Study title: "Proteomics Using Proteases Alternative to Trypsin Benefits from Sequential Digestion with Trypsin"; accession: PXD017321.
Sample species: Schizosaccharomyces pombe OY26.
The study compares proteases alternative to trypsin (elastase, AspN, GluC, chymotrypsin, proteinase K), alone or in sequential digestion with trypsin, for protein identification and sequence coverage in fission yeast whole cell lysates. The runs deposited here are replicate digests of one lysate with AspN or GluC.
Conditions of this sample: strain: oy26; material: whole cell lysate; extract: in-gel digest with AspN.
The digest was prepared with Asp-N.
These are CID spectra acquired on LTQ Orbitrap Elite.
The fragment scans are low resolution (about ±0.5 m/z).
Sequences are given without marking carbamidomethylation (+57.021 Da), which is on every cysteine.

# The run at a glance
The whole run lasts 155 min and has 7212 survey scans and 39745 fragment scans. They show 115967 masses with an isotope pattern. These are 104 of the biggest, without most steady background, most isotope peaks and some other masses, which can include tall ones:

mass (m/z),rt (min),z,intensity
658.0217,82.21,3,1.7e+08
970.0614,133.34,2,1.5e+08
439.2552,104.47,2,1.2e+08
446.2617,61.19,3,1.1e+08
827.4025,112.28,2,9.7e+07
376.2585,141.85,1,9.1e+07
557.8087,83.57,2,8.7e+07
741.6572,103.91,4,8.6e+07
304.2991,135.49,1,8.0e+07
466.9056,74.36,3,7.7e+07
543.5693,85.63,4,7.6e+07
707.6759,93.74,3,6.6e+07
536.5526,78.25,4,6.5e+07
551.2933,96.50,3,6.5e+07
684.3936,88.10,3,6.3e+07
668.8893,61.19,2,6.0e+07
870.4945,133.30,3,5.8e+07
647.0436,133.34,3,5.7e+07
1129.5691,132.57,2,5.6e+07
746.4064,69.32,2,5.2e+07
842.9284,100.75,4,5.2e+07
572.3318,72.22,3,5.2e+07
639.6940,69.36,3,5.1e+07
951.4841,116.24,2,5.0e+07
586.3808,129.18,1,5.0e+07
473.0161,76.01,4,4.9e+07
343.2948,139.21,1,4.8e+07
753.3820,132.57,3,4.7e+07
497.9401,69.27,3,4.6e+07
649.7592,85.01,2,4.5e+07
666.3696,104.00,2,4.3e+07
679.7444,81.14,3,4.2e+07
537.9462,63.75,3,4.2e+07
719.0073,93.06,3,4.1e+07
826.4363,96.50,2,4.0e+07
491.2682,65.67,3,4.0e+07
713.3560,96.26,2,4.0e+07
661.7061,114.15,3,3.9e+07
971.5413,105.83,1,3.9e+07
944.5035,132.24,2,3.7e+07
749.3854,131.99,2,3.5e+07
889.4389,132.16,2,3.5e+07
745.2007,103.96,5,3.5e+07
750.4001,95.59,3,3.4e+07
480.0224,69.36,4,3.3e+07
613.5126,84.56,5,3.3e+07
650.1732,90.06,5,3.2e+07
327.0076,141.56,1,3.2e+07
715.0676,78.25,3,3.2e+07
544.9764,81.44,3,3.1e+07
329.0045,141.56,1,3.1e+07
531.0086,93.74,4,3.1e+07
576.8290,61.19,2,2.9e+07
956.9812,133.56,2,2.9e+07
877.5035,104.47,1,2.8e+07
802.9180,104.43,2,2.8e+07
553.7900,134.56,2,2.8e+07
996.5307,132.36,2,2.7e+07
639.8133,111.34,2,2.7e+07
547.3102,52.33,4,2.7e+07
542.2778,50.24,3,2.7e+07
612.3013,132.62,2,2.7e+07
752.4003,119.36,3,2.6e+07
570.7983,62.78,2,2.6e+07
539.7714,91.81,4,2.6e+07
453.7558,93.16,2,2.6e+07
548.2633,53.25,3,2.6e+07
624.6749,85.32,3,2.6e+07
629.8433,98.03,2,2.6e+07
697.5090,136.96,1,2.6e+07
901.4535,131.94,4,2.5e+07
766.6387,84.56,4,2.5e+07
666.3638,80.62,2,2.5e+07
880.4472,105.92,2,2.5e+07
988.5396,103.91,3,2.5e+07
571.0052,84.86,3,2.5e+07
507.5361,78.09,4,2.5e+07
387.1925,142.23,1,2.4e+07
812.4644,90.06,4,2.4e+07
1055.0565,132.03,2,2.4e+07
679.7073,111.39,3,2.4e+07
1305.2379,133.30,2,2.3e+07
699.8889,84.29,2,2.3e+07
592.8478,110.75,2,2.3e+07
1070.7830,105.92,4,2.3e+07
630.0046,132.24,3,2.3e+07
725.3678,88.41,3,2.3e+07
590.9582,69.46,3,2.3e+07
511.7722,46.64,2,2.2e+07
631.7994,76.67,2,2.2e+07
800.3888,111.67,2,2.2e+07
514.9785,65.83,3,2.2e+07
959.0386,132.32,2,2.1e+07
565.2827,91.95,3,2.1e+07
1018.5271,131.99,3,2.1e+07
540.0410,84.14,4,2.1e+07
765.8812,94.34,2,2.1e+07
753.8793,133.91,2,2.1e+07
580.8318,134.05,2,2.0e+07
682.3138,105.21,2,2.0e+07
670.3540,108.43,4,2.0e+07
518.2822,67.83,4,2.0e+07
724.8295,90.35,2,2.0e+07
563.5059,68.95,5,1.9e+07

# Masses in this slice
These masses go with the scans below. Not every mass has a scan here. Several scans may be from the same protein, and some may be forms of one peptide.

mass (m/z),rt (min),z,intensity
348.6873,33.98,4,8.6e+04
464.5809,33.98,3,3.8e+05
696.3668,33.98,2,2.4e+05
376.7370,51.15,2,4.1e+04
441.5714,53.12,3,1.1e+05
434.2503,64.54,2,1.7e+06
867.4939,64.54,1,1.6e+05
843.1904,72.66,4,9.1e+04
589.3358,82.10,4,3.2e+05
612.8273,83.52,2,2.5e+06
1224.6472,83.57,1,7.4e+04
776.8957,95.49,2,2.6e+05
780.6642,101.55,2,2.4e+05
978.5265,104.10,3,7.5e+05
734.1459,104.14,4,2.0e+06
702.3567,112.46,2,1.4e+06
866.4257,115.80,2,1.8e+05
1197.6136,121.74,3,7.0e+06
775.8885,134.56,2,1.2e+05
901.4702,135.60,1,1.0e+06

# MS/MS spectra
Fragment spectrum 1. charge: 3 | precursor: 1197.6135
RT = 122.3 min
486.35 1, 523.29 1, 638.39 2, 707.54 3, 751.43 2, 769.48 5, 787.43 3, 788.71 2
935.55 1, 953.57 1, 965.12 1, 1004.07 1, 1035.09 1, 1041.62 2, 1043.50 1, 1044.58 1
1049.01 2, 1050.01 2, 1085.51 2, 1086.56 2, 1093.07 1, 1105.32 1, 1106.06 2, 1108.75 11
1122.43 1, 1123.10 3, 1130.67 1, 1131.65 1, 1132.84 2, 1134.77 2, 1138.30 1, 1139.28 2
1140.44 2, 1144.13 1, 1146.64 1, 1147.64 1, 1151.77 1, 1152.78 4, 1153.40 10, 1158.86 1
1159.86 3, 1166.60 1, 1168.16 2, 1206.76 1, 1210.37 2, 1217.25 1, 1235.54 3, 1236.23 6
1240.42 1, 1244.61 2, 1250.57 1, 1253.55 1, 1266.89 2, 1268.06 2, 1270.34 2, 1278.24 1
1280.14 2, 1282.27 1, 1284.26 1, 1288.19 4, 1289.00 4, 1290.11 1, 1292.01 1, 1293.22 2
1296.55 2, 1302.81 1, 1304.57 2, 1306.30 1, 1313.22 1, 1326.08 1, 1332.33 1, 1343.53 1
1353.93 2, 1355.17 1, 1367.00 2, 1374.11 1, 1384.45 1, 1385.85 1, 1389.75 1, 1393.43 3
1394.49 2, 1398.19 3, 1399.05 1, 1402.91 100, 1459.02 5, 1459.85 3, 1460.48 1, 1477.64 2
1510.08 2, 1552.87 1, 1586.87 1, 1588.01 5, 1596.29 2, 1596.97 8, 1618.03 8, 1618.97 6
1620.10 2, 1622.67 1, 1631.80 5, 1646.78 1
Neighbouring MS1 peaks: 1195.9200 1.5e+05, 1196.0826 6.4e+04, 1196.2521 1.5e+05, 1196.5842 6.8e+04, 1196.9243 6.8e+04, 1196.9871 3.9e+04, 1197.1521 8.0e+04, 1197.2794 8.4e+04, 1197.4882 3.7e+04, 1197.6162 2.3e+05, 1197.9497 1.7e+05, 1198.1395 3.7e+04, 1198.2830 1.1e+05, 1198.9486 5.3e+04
Peaks accounted for: 1618.03 y14; 1353.93 y25(2+); 1459.02 y27(2+); 787.43 b8; 1393.43 y26-H2O(2+); 769.48 b8-H2O; 1618.97 y14 iso1
Proposed sequence: DPSVSSTIPPAQELAPAPVDPSVHKWFYISGSPL picked at isotope +1
Confidence: 40%
Also possible: DPSVSSTIPPAQ[+0.9840]ELAPAPVDPSVHKWFYISGSPL (confidence 20%); other (confidence 40%)
The 1 Da shift has two readings: isotope or deamidation.
From: Inorganic pyrophosphatase (ppa1, P19117), if the peptide is right

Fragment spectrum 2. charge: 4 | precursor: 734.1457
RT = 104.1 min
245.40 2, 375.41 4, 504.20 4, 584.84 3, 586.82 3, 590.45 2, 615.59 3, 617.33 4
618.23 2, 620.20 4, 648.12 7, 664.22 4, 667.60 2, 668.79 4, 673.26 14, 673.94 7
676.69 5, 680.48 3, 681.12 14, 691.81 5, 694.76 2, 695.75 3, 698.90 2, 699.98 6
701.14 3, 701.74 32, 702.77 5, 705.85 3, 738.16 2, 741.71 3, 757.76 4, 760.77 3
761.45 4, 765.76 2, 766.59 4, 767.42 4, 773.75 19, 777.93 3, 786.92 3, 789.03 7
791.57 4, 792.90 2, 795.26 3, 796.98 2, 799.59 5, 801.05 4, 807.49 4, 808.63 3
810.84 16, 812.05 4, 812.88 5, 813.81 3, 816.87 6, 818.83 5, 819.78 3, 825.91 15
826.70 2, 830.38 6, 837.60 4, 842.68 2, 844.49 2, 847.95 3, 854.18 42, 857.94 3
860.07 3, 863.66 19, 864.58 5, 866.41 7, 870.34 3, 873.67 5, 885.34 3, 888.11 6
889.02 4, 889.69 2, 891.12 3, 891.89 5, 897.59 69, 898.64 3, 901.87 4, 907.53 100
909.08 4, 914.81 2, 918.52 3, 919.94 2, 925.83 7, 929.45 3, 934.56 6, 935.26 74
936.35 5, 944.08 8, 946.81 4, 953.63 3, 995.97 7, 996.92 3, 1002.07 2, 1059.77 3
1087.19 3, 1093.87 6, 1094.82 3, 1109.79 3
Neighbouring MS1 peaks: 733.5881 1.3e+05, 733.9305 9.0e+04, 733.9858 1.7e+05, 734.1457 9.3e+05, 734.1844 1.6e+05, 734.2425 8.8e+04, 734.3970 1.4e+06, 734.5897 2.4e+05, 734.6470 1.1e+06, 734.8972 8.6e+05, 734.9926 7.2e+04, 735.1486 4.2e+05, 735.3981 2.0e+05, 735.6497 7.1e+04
Peaks accounted for: 810.84 y23(3+); 854.18 y24(3+); 907.53 y25(3+); 504.20 b4; 617.33 b5; 897.59 b25(3+); 935.26 b26(3+)
Proposed sequence: DVCEIGEARGYTGQVKQVKVLGVMALL
Confidence: 99%
From: Inorganic pyrophosphatase (ppa1, P19117)

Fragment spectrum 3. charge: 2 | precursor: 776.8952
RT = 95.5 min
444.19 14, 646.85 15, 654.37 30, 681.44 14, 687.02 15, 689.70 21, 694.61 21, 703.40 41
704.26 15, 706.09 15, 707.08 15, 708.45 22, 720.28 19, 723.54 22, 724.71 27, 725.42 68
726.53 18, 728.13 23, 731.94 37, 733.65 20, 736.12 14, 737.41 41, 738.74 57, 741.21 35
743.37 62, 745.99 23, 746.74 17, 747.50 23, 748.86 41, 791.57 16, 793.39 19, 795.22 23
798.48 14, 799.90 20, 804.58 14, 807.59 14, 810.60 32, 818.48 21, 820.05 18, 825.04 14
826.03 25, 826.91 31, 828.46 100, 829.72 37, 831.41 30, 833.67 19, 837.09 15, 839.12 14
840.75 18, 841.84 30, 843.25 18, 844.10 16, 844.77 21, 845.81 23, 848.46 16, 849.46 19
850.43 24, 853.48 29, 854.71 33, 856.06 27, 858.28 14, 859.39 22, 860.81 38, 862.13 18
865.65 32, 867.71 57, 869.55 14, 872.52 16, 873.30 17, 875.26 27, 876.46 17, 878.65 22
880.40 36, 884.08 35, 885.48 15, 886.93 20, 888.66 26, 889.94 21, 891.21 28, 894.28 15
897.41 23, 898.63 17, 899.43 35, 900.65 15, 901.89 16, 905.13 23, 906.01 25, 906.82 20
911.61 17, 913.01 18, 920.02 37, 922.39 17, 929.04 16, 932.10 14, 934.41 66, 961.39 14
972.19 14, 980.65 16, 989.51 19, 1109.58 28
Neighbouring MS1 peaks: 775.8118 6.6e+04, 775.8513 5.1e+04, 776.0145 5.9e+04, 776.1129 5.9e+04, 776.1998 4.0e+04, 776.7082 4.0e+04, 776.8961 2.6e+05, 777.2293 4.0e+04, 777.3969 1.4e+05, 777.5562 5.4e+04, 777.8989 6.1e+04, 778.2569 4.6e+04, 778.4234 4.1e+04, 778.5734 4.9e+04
Peaks accounted for: 828.46 y7; 899.43 y8; 1109.58 y10; 444.19 b4; 654.37 b6; 725.42 b7; 726.53 b7 iso1
Proposed sequence: DVNDPLAPKLNDIE
Confidence: 90%
From: Inorganic pyrophosphatase (ppa1, P19117)

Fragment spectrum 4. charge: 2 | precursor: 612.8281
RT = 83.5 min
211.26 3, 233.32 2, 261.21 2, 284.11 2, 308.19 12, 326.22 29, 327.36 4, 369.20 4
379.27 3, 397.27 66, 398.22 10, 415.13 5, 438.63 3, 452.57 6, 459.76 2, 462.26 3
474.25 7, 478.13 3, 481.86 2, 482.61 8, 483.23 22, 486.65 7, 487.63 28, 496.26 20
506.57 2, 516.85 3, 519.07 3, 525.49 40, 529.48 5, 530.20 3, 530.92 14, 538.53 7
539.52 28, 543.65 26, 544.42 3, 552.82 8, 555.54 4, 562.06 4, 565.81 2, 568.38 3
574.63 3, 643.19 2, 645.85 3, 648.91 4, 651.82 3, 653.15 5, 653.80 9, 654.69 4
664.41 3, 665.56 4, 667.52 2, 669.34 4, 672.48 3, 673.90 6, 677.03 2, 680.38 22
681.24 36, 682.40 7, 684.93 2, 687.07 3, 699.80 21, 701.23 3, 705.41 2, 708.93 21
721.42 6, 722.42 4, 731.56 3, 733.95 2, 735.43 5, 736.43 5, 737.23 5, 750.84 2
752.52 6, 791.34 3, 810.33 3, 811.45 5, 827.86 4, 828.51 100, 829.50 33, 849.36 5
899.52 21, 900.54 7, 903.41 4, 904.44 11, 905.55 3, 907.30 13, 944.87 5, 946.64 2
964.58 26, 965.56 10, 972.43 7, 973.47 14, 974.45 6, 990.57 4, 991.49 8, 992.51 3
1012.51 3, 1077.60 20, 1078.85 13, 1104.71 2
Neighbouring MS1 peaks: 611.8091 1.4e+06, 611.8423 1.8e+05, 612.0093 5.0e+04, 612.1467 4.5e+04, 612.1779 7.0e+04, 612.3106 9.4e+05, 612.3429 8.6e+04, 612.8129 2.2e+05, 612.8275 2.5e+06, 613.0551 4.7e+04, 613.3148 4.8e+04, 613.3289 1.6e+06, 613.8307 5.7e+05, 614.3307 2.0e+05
Relative to scan 3, the neutral mass is about 328.13 Da lighter. The peaks in common include scan 3's y7 and y8. Moved by the same mass: that scan's b6 to 326.22 (b3 here), b7 to 397.27 (b4 here).
Peaks accounted for: 261.21 y2; 828.51 y7; 899.52 y8; 326.22 b3; 397.27 b4; 735.43 b7; 964.58 b9; 1077.60 b10; 539.52 b10(2+); 811.45 y7-NH3; 308.19 b3-H2O; 379.27 b4-H2O; 946.64 b9-H2O; 398.22 b4 iso1; 829.50 y7 iso1; 900.54 y8 iso1; 965.56 b9 iso1
Proposed sequence: DPLAPKLNDIE
Confidence: 99%
From: Inorganic pyrophosphatase (ppa1, P19117)

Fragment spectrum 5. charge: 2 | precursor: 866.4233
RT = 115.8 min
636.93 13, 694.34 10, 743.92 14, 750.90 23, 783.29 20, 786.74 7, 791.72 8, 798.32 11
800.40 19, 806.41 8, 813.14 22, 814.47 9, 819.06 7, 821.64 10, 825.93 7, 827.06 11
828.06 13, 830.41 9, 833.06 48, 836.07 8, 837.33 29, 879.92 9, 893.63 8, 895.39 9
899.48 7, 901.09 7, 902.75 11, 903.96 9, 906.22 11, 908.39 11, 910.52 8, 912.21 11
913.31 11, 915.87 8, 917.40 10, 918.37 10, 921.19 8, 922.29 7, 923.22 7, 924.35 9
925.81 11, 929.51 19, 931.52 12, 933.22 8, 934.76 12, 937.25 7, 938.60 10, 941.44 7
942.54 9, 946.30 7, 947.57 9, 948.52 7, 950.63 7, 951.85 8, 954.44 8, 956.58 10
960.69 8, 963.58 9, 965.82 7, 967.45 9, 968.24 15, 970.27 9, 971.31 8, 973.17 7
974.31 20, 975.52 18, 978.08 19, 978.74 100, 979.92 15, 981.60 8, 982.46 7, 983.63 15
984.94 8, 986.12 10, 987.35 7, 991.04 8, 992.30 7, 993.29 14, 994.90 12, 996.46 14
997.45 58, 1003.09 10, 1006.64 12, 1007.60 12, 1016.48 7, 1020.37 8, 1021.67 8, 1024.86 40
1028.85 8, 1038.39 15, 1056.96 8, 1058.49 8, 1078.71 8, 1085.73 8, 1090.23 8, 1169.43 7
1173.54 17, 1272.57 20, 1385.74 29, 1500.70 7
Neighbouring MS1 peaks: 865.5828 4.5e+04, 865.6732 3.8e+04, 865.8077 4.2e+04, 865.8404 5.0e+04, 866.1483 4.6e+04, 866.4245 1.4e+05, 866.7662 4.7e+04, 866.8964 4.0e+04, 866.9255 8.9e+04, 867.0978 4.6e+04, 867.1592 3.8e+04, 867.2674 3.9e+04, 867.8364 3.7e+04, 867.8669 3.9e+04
Peaks accounted for: 899.48 y8; 1085.73 y9; 833.06 b7; 1173.54 b10; 1272.57 b11; 1385.74 b12; 1500.70 b13
Proposed sequence: DEGETDWKVIVIDVN
Confidence: 90%
From: Inorganic pyrophosphatase (ppa1, P19117)

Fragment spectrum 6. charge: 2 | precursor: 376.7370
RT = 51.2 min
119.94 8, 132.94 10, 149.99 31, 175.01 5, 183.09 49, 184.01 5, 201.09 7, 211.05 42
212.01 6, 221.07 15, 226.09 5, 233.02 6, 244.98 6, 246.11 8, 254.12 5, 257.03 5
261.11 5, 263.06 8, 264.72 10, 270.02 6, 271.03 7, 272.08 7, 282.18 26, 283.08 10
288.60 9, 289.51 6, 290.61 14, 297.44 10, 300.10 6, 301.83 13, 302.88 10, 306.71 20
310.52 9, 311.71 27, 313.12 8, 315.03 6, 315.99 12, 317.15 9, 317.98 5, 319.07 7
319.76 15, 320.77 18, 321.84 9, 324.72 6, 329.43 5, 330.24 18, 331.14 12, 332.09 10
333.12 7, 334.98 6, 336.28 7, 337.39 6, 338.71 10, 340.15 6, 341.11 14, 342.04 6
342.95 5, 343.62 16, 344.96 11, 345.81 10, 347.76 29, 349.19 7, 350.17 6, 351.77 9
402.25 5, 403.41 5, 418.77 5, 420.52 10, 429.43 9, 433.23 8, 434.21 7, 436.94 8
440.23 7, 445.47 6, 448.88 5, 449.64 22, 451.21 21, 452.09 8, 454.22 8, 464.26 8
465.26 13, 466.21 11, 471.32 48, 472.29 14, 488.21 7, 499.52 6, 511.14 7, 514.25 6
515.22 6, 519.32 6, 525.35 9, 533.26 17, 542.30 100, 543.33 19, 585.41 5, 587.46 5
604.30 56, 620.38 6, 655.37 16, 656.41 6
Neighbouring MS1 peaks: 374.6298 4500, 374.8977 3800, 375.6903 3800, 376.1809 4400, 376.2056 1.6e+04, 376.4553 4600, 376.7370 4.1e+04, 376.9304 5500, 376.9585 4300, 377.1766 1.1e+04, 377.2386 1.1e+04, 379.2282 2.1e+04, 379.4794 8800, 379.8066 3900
Peaks accounted for: 132.94 y1; 246.11 y2; 471.32 y4; 542.30 y5; 655.37 y6; 211.05 b2; 282.18 b3; 620.38 b6; 454.22 y4-NH3; 183.09 a2; 254.12 a3; 472.29 y4 iso1; 543.33 y5 iso1; 656.41 y6 iso1
Proposed sequence: PLAPKLN
Confidence: 90%
Also possible: PLALPNK (confidence 5%)
The fragments do not clearly separate these candidates.
From: Inorganic pyrophosphatase (ppa1, P19117)

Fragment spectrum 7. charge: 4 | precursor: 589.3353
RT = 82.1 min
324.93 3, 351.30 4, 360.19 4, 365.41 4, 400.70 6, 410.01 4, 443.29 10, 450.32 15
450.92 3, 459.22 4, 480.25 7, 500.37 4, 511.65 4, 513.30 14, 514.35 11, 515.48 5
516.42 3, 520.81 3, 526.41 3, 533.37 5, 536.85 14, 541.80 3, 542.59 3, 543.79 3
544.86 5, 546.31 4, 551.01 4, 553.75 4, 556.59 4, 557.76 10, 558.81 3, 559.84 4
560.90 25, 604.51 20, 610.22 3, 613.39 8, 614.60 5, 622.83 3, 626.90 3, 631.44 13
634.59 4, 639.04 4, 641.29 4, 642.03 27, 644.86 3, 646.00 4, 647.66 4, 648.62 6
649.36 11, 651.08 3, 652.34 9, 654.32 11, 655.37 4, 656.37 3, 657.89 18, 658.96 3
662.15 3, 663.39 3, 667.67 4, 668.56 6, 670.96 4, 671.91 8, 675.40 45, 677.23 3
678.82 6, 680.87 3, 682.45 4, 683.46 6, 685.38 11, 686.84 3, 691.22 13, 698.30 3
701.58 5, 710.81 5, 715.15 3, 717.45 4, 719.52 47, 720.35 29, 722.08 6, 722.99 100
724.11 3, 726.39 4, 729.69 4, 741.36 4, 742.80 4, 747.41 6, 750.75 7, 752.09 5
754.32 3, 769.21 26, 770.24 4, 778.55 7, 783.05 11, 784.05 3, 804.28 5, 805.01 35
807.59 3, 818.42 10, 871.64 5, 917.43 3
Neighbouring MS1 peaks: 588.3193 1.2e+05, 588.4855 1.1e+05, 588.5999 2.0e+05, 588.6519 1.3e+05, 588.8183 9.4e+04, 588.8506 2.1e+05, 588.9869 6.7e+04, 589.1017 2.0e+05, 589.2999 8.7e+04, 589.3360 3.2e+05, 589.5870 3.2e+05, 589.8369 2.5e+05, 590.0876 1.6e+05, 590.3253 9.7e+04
Peaks accounted for: 443.29 y5; 613.39 y7; 691.22 y14(2+); 719.52 y15(2+); 769.21 y16(2+); 513.30 y16(3+); 536.85 y17(3+); 818.42 b7; 917.43 b8; 657.89 b12(2+)
Proposed sequence: DM[+15.9949]RQTVAVGVIKAVEKVAPGAAK
Confidence: 90%
From: Elongation factor 1-alpha-A (tef101, P0CT53) (or a close relative)

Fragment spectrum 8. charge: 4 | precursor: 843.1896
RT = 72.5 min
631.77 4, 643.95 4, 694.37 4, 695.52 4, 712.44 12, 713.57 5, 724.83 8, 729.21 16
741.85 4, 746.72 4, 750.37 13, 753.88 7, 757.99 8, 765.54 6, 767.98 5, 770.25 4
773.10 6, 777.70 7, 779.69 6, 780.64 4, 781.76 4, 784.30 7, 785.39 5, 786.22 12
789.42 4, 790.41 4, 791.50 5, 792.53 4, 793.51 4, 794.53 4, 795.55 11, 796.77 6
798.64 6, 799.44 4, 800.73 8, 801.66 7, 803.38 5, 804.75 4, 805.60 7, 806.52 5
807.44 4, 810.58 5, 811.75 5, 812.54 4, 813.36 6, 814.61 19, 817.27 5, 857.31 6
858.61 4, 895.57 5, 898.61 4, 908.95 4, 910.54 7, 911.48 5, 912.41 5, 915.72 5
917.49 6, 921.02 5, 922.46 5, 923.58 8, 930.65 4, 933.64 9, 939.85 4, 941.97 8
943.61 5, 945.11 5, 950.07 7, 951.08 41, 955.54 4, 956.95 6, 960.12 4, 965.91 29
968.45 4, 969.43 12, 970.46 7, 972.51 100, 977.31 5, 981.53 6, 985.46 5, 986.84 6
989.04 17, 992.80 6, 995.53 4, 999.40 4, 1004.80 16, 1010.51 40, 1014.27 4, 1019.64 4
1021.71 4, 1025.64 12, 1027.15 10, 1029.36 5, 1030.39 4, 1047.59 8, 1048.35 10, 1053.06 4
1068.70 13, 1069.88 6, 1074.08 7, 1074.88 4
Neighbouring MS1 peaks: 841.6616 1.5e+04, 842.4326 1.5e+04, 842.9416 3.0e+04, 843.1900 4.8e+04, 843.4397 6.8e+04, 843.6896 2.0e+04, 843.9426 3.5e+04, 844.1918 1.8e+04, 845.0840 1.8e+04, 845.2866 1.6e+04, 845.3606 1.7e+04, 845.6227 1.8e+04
Peaks accounted for: 969.43 y8; 1068.70 y9; 972.51 y16(2+); 970.46 y8 iso1; 1069.88 y9 iso1
Proposed sequence: DLLNPSHESEM[+15.9949]RKHKLKQLVQGPRSFFM picked at isotope +1
Confidence: 65%
Also possible: DLLNPSHESEMRKHKLKQLVQGPRSFFM[+15.9949] picked at isotope +1 (confidence 5%); other (confidence 30%)
Positional isomers that this scan does not fully resolve.
From: Small ribosomal subunit protein eS27 (rps27, O74330), if the peptide is right

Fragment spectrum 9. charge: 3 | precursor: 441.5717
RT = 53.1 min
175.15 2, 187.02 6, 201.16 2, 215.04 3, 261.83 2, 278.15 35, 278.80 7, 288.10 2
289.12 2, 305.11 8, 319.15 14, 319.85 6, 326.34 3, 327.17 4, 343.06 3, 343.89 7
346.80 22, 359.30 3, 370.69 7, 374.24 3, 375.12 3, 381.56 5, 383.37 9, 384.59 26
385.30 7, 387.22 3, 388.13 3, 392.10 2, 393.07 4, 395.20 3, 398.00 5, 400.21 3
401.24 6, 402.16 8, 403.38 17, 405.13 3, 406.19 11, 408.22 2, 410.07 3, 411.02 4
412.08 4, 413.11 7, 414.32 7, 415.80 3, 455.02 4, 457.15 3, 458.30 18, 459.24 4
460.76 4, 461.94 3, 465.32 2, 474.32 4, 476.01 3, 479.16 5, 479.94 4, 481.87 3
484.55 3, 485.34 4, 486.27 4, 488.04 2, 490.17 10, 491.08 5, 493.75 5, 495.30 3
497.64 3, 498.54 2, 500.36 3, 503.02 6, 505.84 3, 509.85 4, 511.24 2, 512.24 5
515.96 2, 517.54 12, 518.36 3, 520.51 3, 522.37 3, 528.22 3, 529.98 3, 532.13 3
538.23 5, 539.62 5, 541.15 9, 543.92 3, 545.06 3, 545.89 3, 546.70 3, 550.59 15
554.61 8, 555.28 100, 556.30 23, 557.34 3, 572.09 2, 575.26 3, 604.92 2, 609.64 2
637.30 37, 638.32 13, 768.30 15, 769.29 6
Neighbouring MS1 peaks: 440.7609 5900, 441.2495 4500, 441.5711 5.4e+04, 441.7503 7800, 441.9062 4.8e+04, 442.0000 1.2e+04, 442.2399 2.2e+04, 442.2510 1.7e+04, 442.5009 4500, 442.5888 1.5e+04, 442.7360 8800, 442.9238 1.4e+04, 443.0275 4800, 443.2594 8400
Peaks accounted for: 175.15 y1; 288.10 y2; 401.24 y3; 458.30 y4; 278.15 y5(2+); 490.17 y8(2+); 554.61 y9(2+); 215.04 b2; 637.30 b5; 319.15 b5(2+); 768.30 b6; 384.59 b6(2+); 403.38 y10(3+) or y7-H2O(2+); 459.24 y4 iso1; 638.32 b5 iso1; 769.29 b6 iso1
Proposed sequence: DVERHMPGLIR
Confidence: 99%
From: Inorganic pyrophosphatase (ppa1, P19117)

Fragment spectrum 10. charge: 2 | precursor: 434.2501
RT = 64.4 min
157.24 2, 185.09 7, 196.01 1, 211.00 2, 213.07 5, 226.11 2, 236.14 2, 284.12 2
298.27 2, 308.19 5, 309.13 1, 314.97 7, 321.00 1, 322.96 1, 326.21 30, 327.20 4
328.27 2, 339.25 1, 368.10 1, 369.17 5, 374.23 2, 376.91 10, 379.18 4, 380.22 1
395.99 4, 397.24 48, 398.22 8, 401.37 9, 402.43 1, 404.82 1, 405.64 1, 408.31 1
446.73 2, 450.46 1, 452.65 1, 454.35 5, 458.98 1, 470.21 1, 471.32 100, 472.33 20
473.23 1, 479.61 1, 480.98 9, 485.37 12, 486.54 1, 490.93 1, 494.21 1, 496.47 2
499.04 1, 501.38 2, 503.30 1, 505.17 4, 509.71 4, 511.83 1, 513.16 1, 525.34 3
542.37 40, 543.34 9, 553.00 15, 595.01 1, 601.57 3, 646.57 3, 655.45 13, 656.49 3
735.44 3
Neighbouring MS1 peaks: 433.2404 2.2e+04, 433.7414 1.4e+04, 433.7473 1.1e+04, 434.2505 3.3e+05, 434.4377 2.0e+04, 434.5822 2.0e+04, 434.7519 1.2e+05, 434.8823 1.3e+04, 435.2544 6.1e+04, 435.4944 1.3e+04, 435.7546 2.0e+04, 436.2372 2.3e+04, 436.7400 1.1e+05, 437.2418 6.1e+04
Compared with scan 6, this peptide measures about 115.03 Da heavier. The peaks in common include scan 6's y4, y5 and y6. Moved by the same mass: scan 6's b2 to 326.21 (b3 here), b3 to 397.24 (b4 here).
Peaks accounted for: 471.32 y4; 542.37 y5; 655.45 y6; 376.91 y7(2+); 213.07 b2; 326.21 b3; 397.24 b4; 454.35 y4-NH3; 525.34 y5-NH3; 308.19 b3-H2O; 379.18 b4-H2O; 185.09 a2; 380.22 b4-H2O iso1; 398.22 b4 iso1; 472.33 y4 iso1; 543.34 y5 iso1; 656.49 y6 iso1
Proposed sequence: DPLAPKLN
Confidence: 99%
From: Inorganic pyrophosphatase (ppa1, P19117)

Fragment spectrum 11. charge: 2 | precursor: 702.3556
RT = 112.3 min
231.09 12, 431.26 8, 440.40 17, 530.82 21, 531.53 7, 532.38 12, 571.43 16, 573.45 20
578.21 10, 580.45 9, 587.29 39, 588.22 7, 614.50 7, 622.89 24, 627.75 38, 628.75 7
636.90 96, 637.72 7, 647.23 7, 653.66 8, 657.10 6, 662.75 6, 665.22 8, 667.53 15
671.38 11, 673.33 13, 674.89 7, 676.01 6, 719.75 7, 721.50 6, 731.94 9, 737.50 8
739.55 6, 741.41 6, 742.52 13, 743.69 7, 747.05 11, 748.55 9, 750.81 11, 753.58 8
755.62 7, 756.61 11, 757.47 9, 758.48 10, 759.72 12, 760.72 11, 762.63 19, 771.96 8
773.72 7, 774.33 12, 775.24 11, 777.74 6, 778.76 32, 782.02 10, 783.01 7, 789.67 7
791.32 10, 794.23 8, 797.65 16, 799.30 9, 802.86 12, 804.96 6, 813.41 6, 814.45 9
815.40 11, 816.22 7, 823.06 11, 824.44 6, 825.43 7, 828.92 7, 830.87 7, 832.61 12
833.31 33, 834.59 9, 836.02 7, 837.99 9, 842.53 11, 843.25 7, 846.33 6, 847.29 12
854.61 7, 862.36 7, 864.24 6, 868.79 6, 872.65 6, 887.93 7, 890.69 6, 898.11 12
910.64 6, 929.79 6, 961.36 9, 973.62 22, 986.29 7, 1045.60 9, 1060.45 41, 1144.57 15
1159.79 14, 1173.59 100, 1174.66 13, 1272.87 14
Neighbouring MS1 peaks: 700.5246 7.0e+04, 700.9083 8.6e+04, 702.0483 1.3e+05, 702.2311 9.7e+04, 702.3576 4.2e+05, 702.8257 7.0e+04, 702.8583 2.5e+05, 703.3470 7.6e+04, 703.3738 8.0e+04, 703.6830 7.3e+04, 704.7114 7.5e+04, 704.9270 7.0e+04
Relative to scan 5, this peptide measures about 328.14 Da lighter. Shared peaks include that scan's b7 and b10. Moved by the same mass: scan 5's y8 to 571.43 (y5 here).
Peaks accounted for: 231.09 y2; 571.43 y5; 872.65 y7; 973.62 y8; 1159.79 y10; 580.45 y10(2+); 431.26 b4; 647.23 b6; 833.31 b7; 961.36 b8; 1060.45 b9; 1173.59 b10; 587.29 b10(2+); 636.90 b11(2+); 739.55 y6-H2O; 854.61 y7-H2O; 815.40 b7-H2O; 816.22 b7-H2O iso1; 1174.66 b10 iso1
Proposed sequence: DEGETDWKVIVI
Confidence: 99%
From: Inorganic pyrophosphatase (ppa1, P19117)

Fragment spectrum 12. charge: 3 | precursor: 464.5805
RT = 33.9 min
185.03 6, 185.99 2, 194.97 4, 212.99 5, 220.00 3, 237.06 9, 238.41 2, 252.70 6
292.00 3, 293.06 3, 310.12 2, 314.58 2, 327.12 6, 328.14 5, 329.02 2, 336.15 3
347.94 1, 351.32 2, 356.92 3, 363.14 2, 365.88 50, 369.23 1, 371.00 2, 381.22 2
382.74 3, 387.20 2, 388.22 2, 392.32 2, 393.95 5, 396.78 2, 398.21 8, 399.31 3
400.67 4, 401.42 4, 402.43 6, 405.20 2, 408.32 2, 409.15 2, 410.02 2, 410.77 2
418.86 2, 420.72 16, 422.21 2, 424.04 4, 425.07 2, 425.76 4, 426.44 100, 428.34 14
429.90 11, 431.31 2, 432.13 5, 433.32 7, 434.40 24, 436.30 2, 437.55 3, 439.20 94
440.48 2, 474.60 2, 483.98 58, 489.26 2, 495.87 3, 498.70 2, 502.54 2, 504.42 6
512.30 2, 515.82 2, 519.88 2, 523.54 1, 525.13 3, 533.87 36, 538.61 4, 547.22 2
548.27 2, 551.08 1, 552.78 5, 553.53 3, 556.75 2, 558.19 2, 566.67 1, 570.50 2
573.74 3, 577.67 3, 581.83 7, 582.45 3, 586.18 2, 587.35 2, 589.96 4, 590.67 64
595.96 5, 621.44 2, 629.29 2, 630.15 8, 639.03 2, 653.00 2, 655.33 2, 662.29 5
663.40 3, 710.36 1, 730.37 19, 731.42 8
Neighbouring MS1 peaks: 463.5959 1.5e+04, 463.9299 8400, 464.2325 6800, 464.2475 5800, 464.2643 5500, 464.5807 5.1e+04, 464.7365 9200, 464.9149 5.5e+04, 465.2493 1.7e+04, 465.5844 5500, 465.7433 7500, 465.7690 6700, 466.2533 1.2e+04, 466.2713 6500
Peaks accounted for: 504.42 y5; 730.37 y7; 365.88 y7(2+); 434.40 y8(2+); 483.98 y9(2+); 590.67 y11(2+); 426.44 y12(3+); 212.99 b2; 327.12 b3; 662.29 b6; 630.15 y12-H2O(2+) or y12-NH3(2+); 663.40 b6 iso1; 731.42 y7 iso1
Proposed sequence: DPNVVHPETKAKG
Confidence: 99%
From: Inorganic pyrophosphatase (ppa1, P19117)

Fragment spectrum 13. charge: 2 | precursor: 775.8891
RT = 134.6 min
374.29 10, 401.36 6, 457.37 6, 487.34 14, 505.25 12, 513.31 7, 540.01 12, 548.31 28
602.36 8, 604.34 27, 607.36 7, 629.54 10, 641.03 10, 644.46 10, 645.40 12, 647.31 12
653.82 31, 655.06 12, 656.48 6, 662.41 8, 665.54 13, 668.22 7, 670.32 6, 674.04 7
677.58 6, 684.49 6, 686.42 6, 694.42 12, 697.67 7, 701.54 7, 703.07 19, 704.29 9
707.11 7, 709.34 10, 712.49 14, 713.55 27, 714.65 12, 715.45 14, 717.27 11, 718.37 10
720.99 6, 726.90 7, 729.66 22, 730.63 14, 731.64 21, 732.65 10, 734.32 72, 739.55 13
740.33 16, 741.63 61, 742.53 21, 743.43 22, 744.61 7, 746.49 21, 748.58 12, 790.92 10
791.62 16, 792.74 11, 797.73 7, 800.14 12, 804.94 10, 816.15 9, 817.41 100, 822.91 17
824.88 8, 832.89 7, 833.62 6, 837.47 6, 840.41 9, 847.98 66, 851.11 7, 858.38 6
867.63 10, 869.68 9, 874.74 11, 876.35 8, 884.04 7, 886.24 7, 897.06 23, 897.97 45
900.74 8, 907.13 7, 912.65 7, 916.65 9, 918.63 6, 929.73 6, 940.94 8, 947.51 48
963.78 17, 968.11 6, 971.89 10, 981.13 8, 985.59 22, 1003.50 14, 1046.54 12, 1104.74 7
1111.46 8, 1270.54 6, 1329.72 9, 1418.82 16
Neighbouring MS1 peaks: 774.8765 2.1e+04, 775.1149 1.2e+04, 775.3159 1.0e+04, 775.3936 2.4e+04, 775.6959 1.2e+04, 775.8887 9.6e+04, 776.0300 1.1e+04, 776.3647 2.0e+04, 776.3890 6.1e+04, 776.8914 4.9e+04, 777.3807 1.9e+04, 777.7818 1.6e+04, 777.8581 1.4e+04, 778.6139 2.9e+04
Peaks accounted for: 548.31 y6; 647.31 y7; 734.32 y8; 947.51 y10; 1046.54 y11; 505.25 b4; 604.34 b5; 718.37 b6; 817.41 b7; 1003.50 b9; 1418.82 b14; 487.34 b4-H2O; 985.59 b9-H2O; 1329.72 b13-H2O
Proposed sequence: [+42.0106]-DFSLVNVSVTGSVAN
Confidence: 80%
Also possible: other (confidence 20%)
From: Inorganic pyrophosphatase (ppa1, P19117), if the peptide is right

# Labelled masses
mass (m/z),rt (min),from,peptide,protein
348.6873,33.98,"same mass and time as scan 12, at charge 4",DPNVVHPETKAKG,ppa1
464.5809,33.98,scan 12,DPNVVHPETKAKG,ppa1
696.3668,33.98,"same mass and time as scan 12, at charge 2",DPNVVHPETKAKG,ppa1
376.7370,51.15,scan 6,PLAPKLN,ppa1
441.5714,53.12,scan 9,DVERHMPGLIR,ppa1
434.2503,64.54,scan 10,DPLAPKLN,ppa1
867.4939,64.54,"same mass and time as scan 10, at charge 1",DPLAPKLN,ppa1
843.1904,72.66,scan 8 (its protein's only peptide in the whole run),DLLNPSHESEM[+15.9949]RKHKLKQLVQGPRSFFM picked at isotope +1 (uncertain),"rps27, if the peptide is right (rests on one peptide)"
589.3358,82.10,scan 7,DM[+15.9949]RQTVAVGVIKAVEKVAPGAAK,tef101 (or a close relative)
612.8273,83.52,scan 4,DPLAPKLNDIE,ppa1
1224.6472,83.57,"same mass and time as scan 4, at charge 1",DPLAPKLNDIE,ppa1
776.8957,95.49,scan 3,DVNDPLAPKLNDIE,ppa1
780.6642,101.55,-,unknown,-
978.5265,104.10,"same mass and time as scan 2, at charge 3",DVCEIGEARGYTGQVKQVKVLGVMALL,ppa1
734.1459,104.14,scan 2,DVCEIGEARGYTGQVKQVKVLGVMALL,ppa1
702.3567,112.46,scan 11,DEGETDWKVIVI,ppa1
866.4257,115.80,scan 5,DEGETDWKVIVIDVN,ppa1
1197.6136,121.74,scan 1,DPSVSSTIPPAQELAPAPVDPSVHKWFYISGSPL picked at isotope +1 (only a guess),"ppa1, if the peptide is right"
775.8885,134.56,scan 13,[+42.0106]-DFSLVNVSVTGSVAN (uncertain),"ppa1, if the peptide is right"
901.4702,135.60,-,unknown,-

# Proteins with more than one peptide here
- Scans 2, 3, 4, 5, 6, 9, 10, 11 and 12: 9 peptides of Inorganic pyrophosphatase (ppa1, P19117). These scans cover residues 104-116 and 122-185 of its 289 residues. Scans 1 and 13 may belong here too.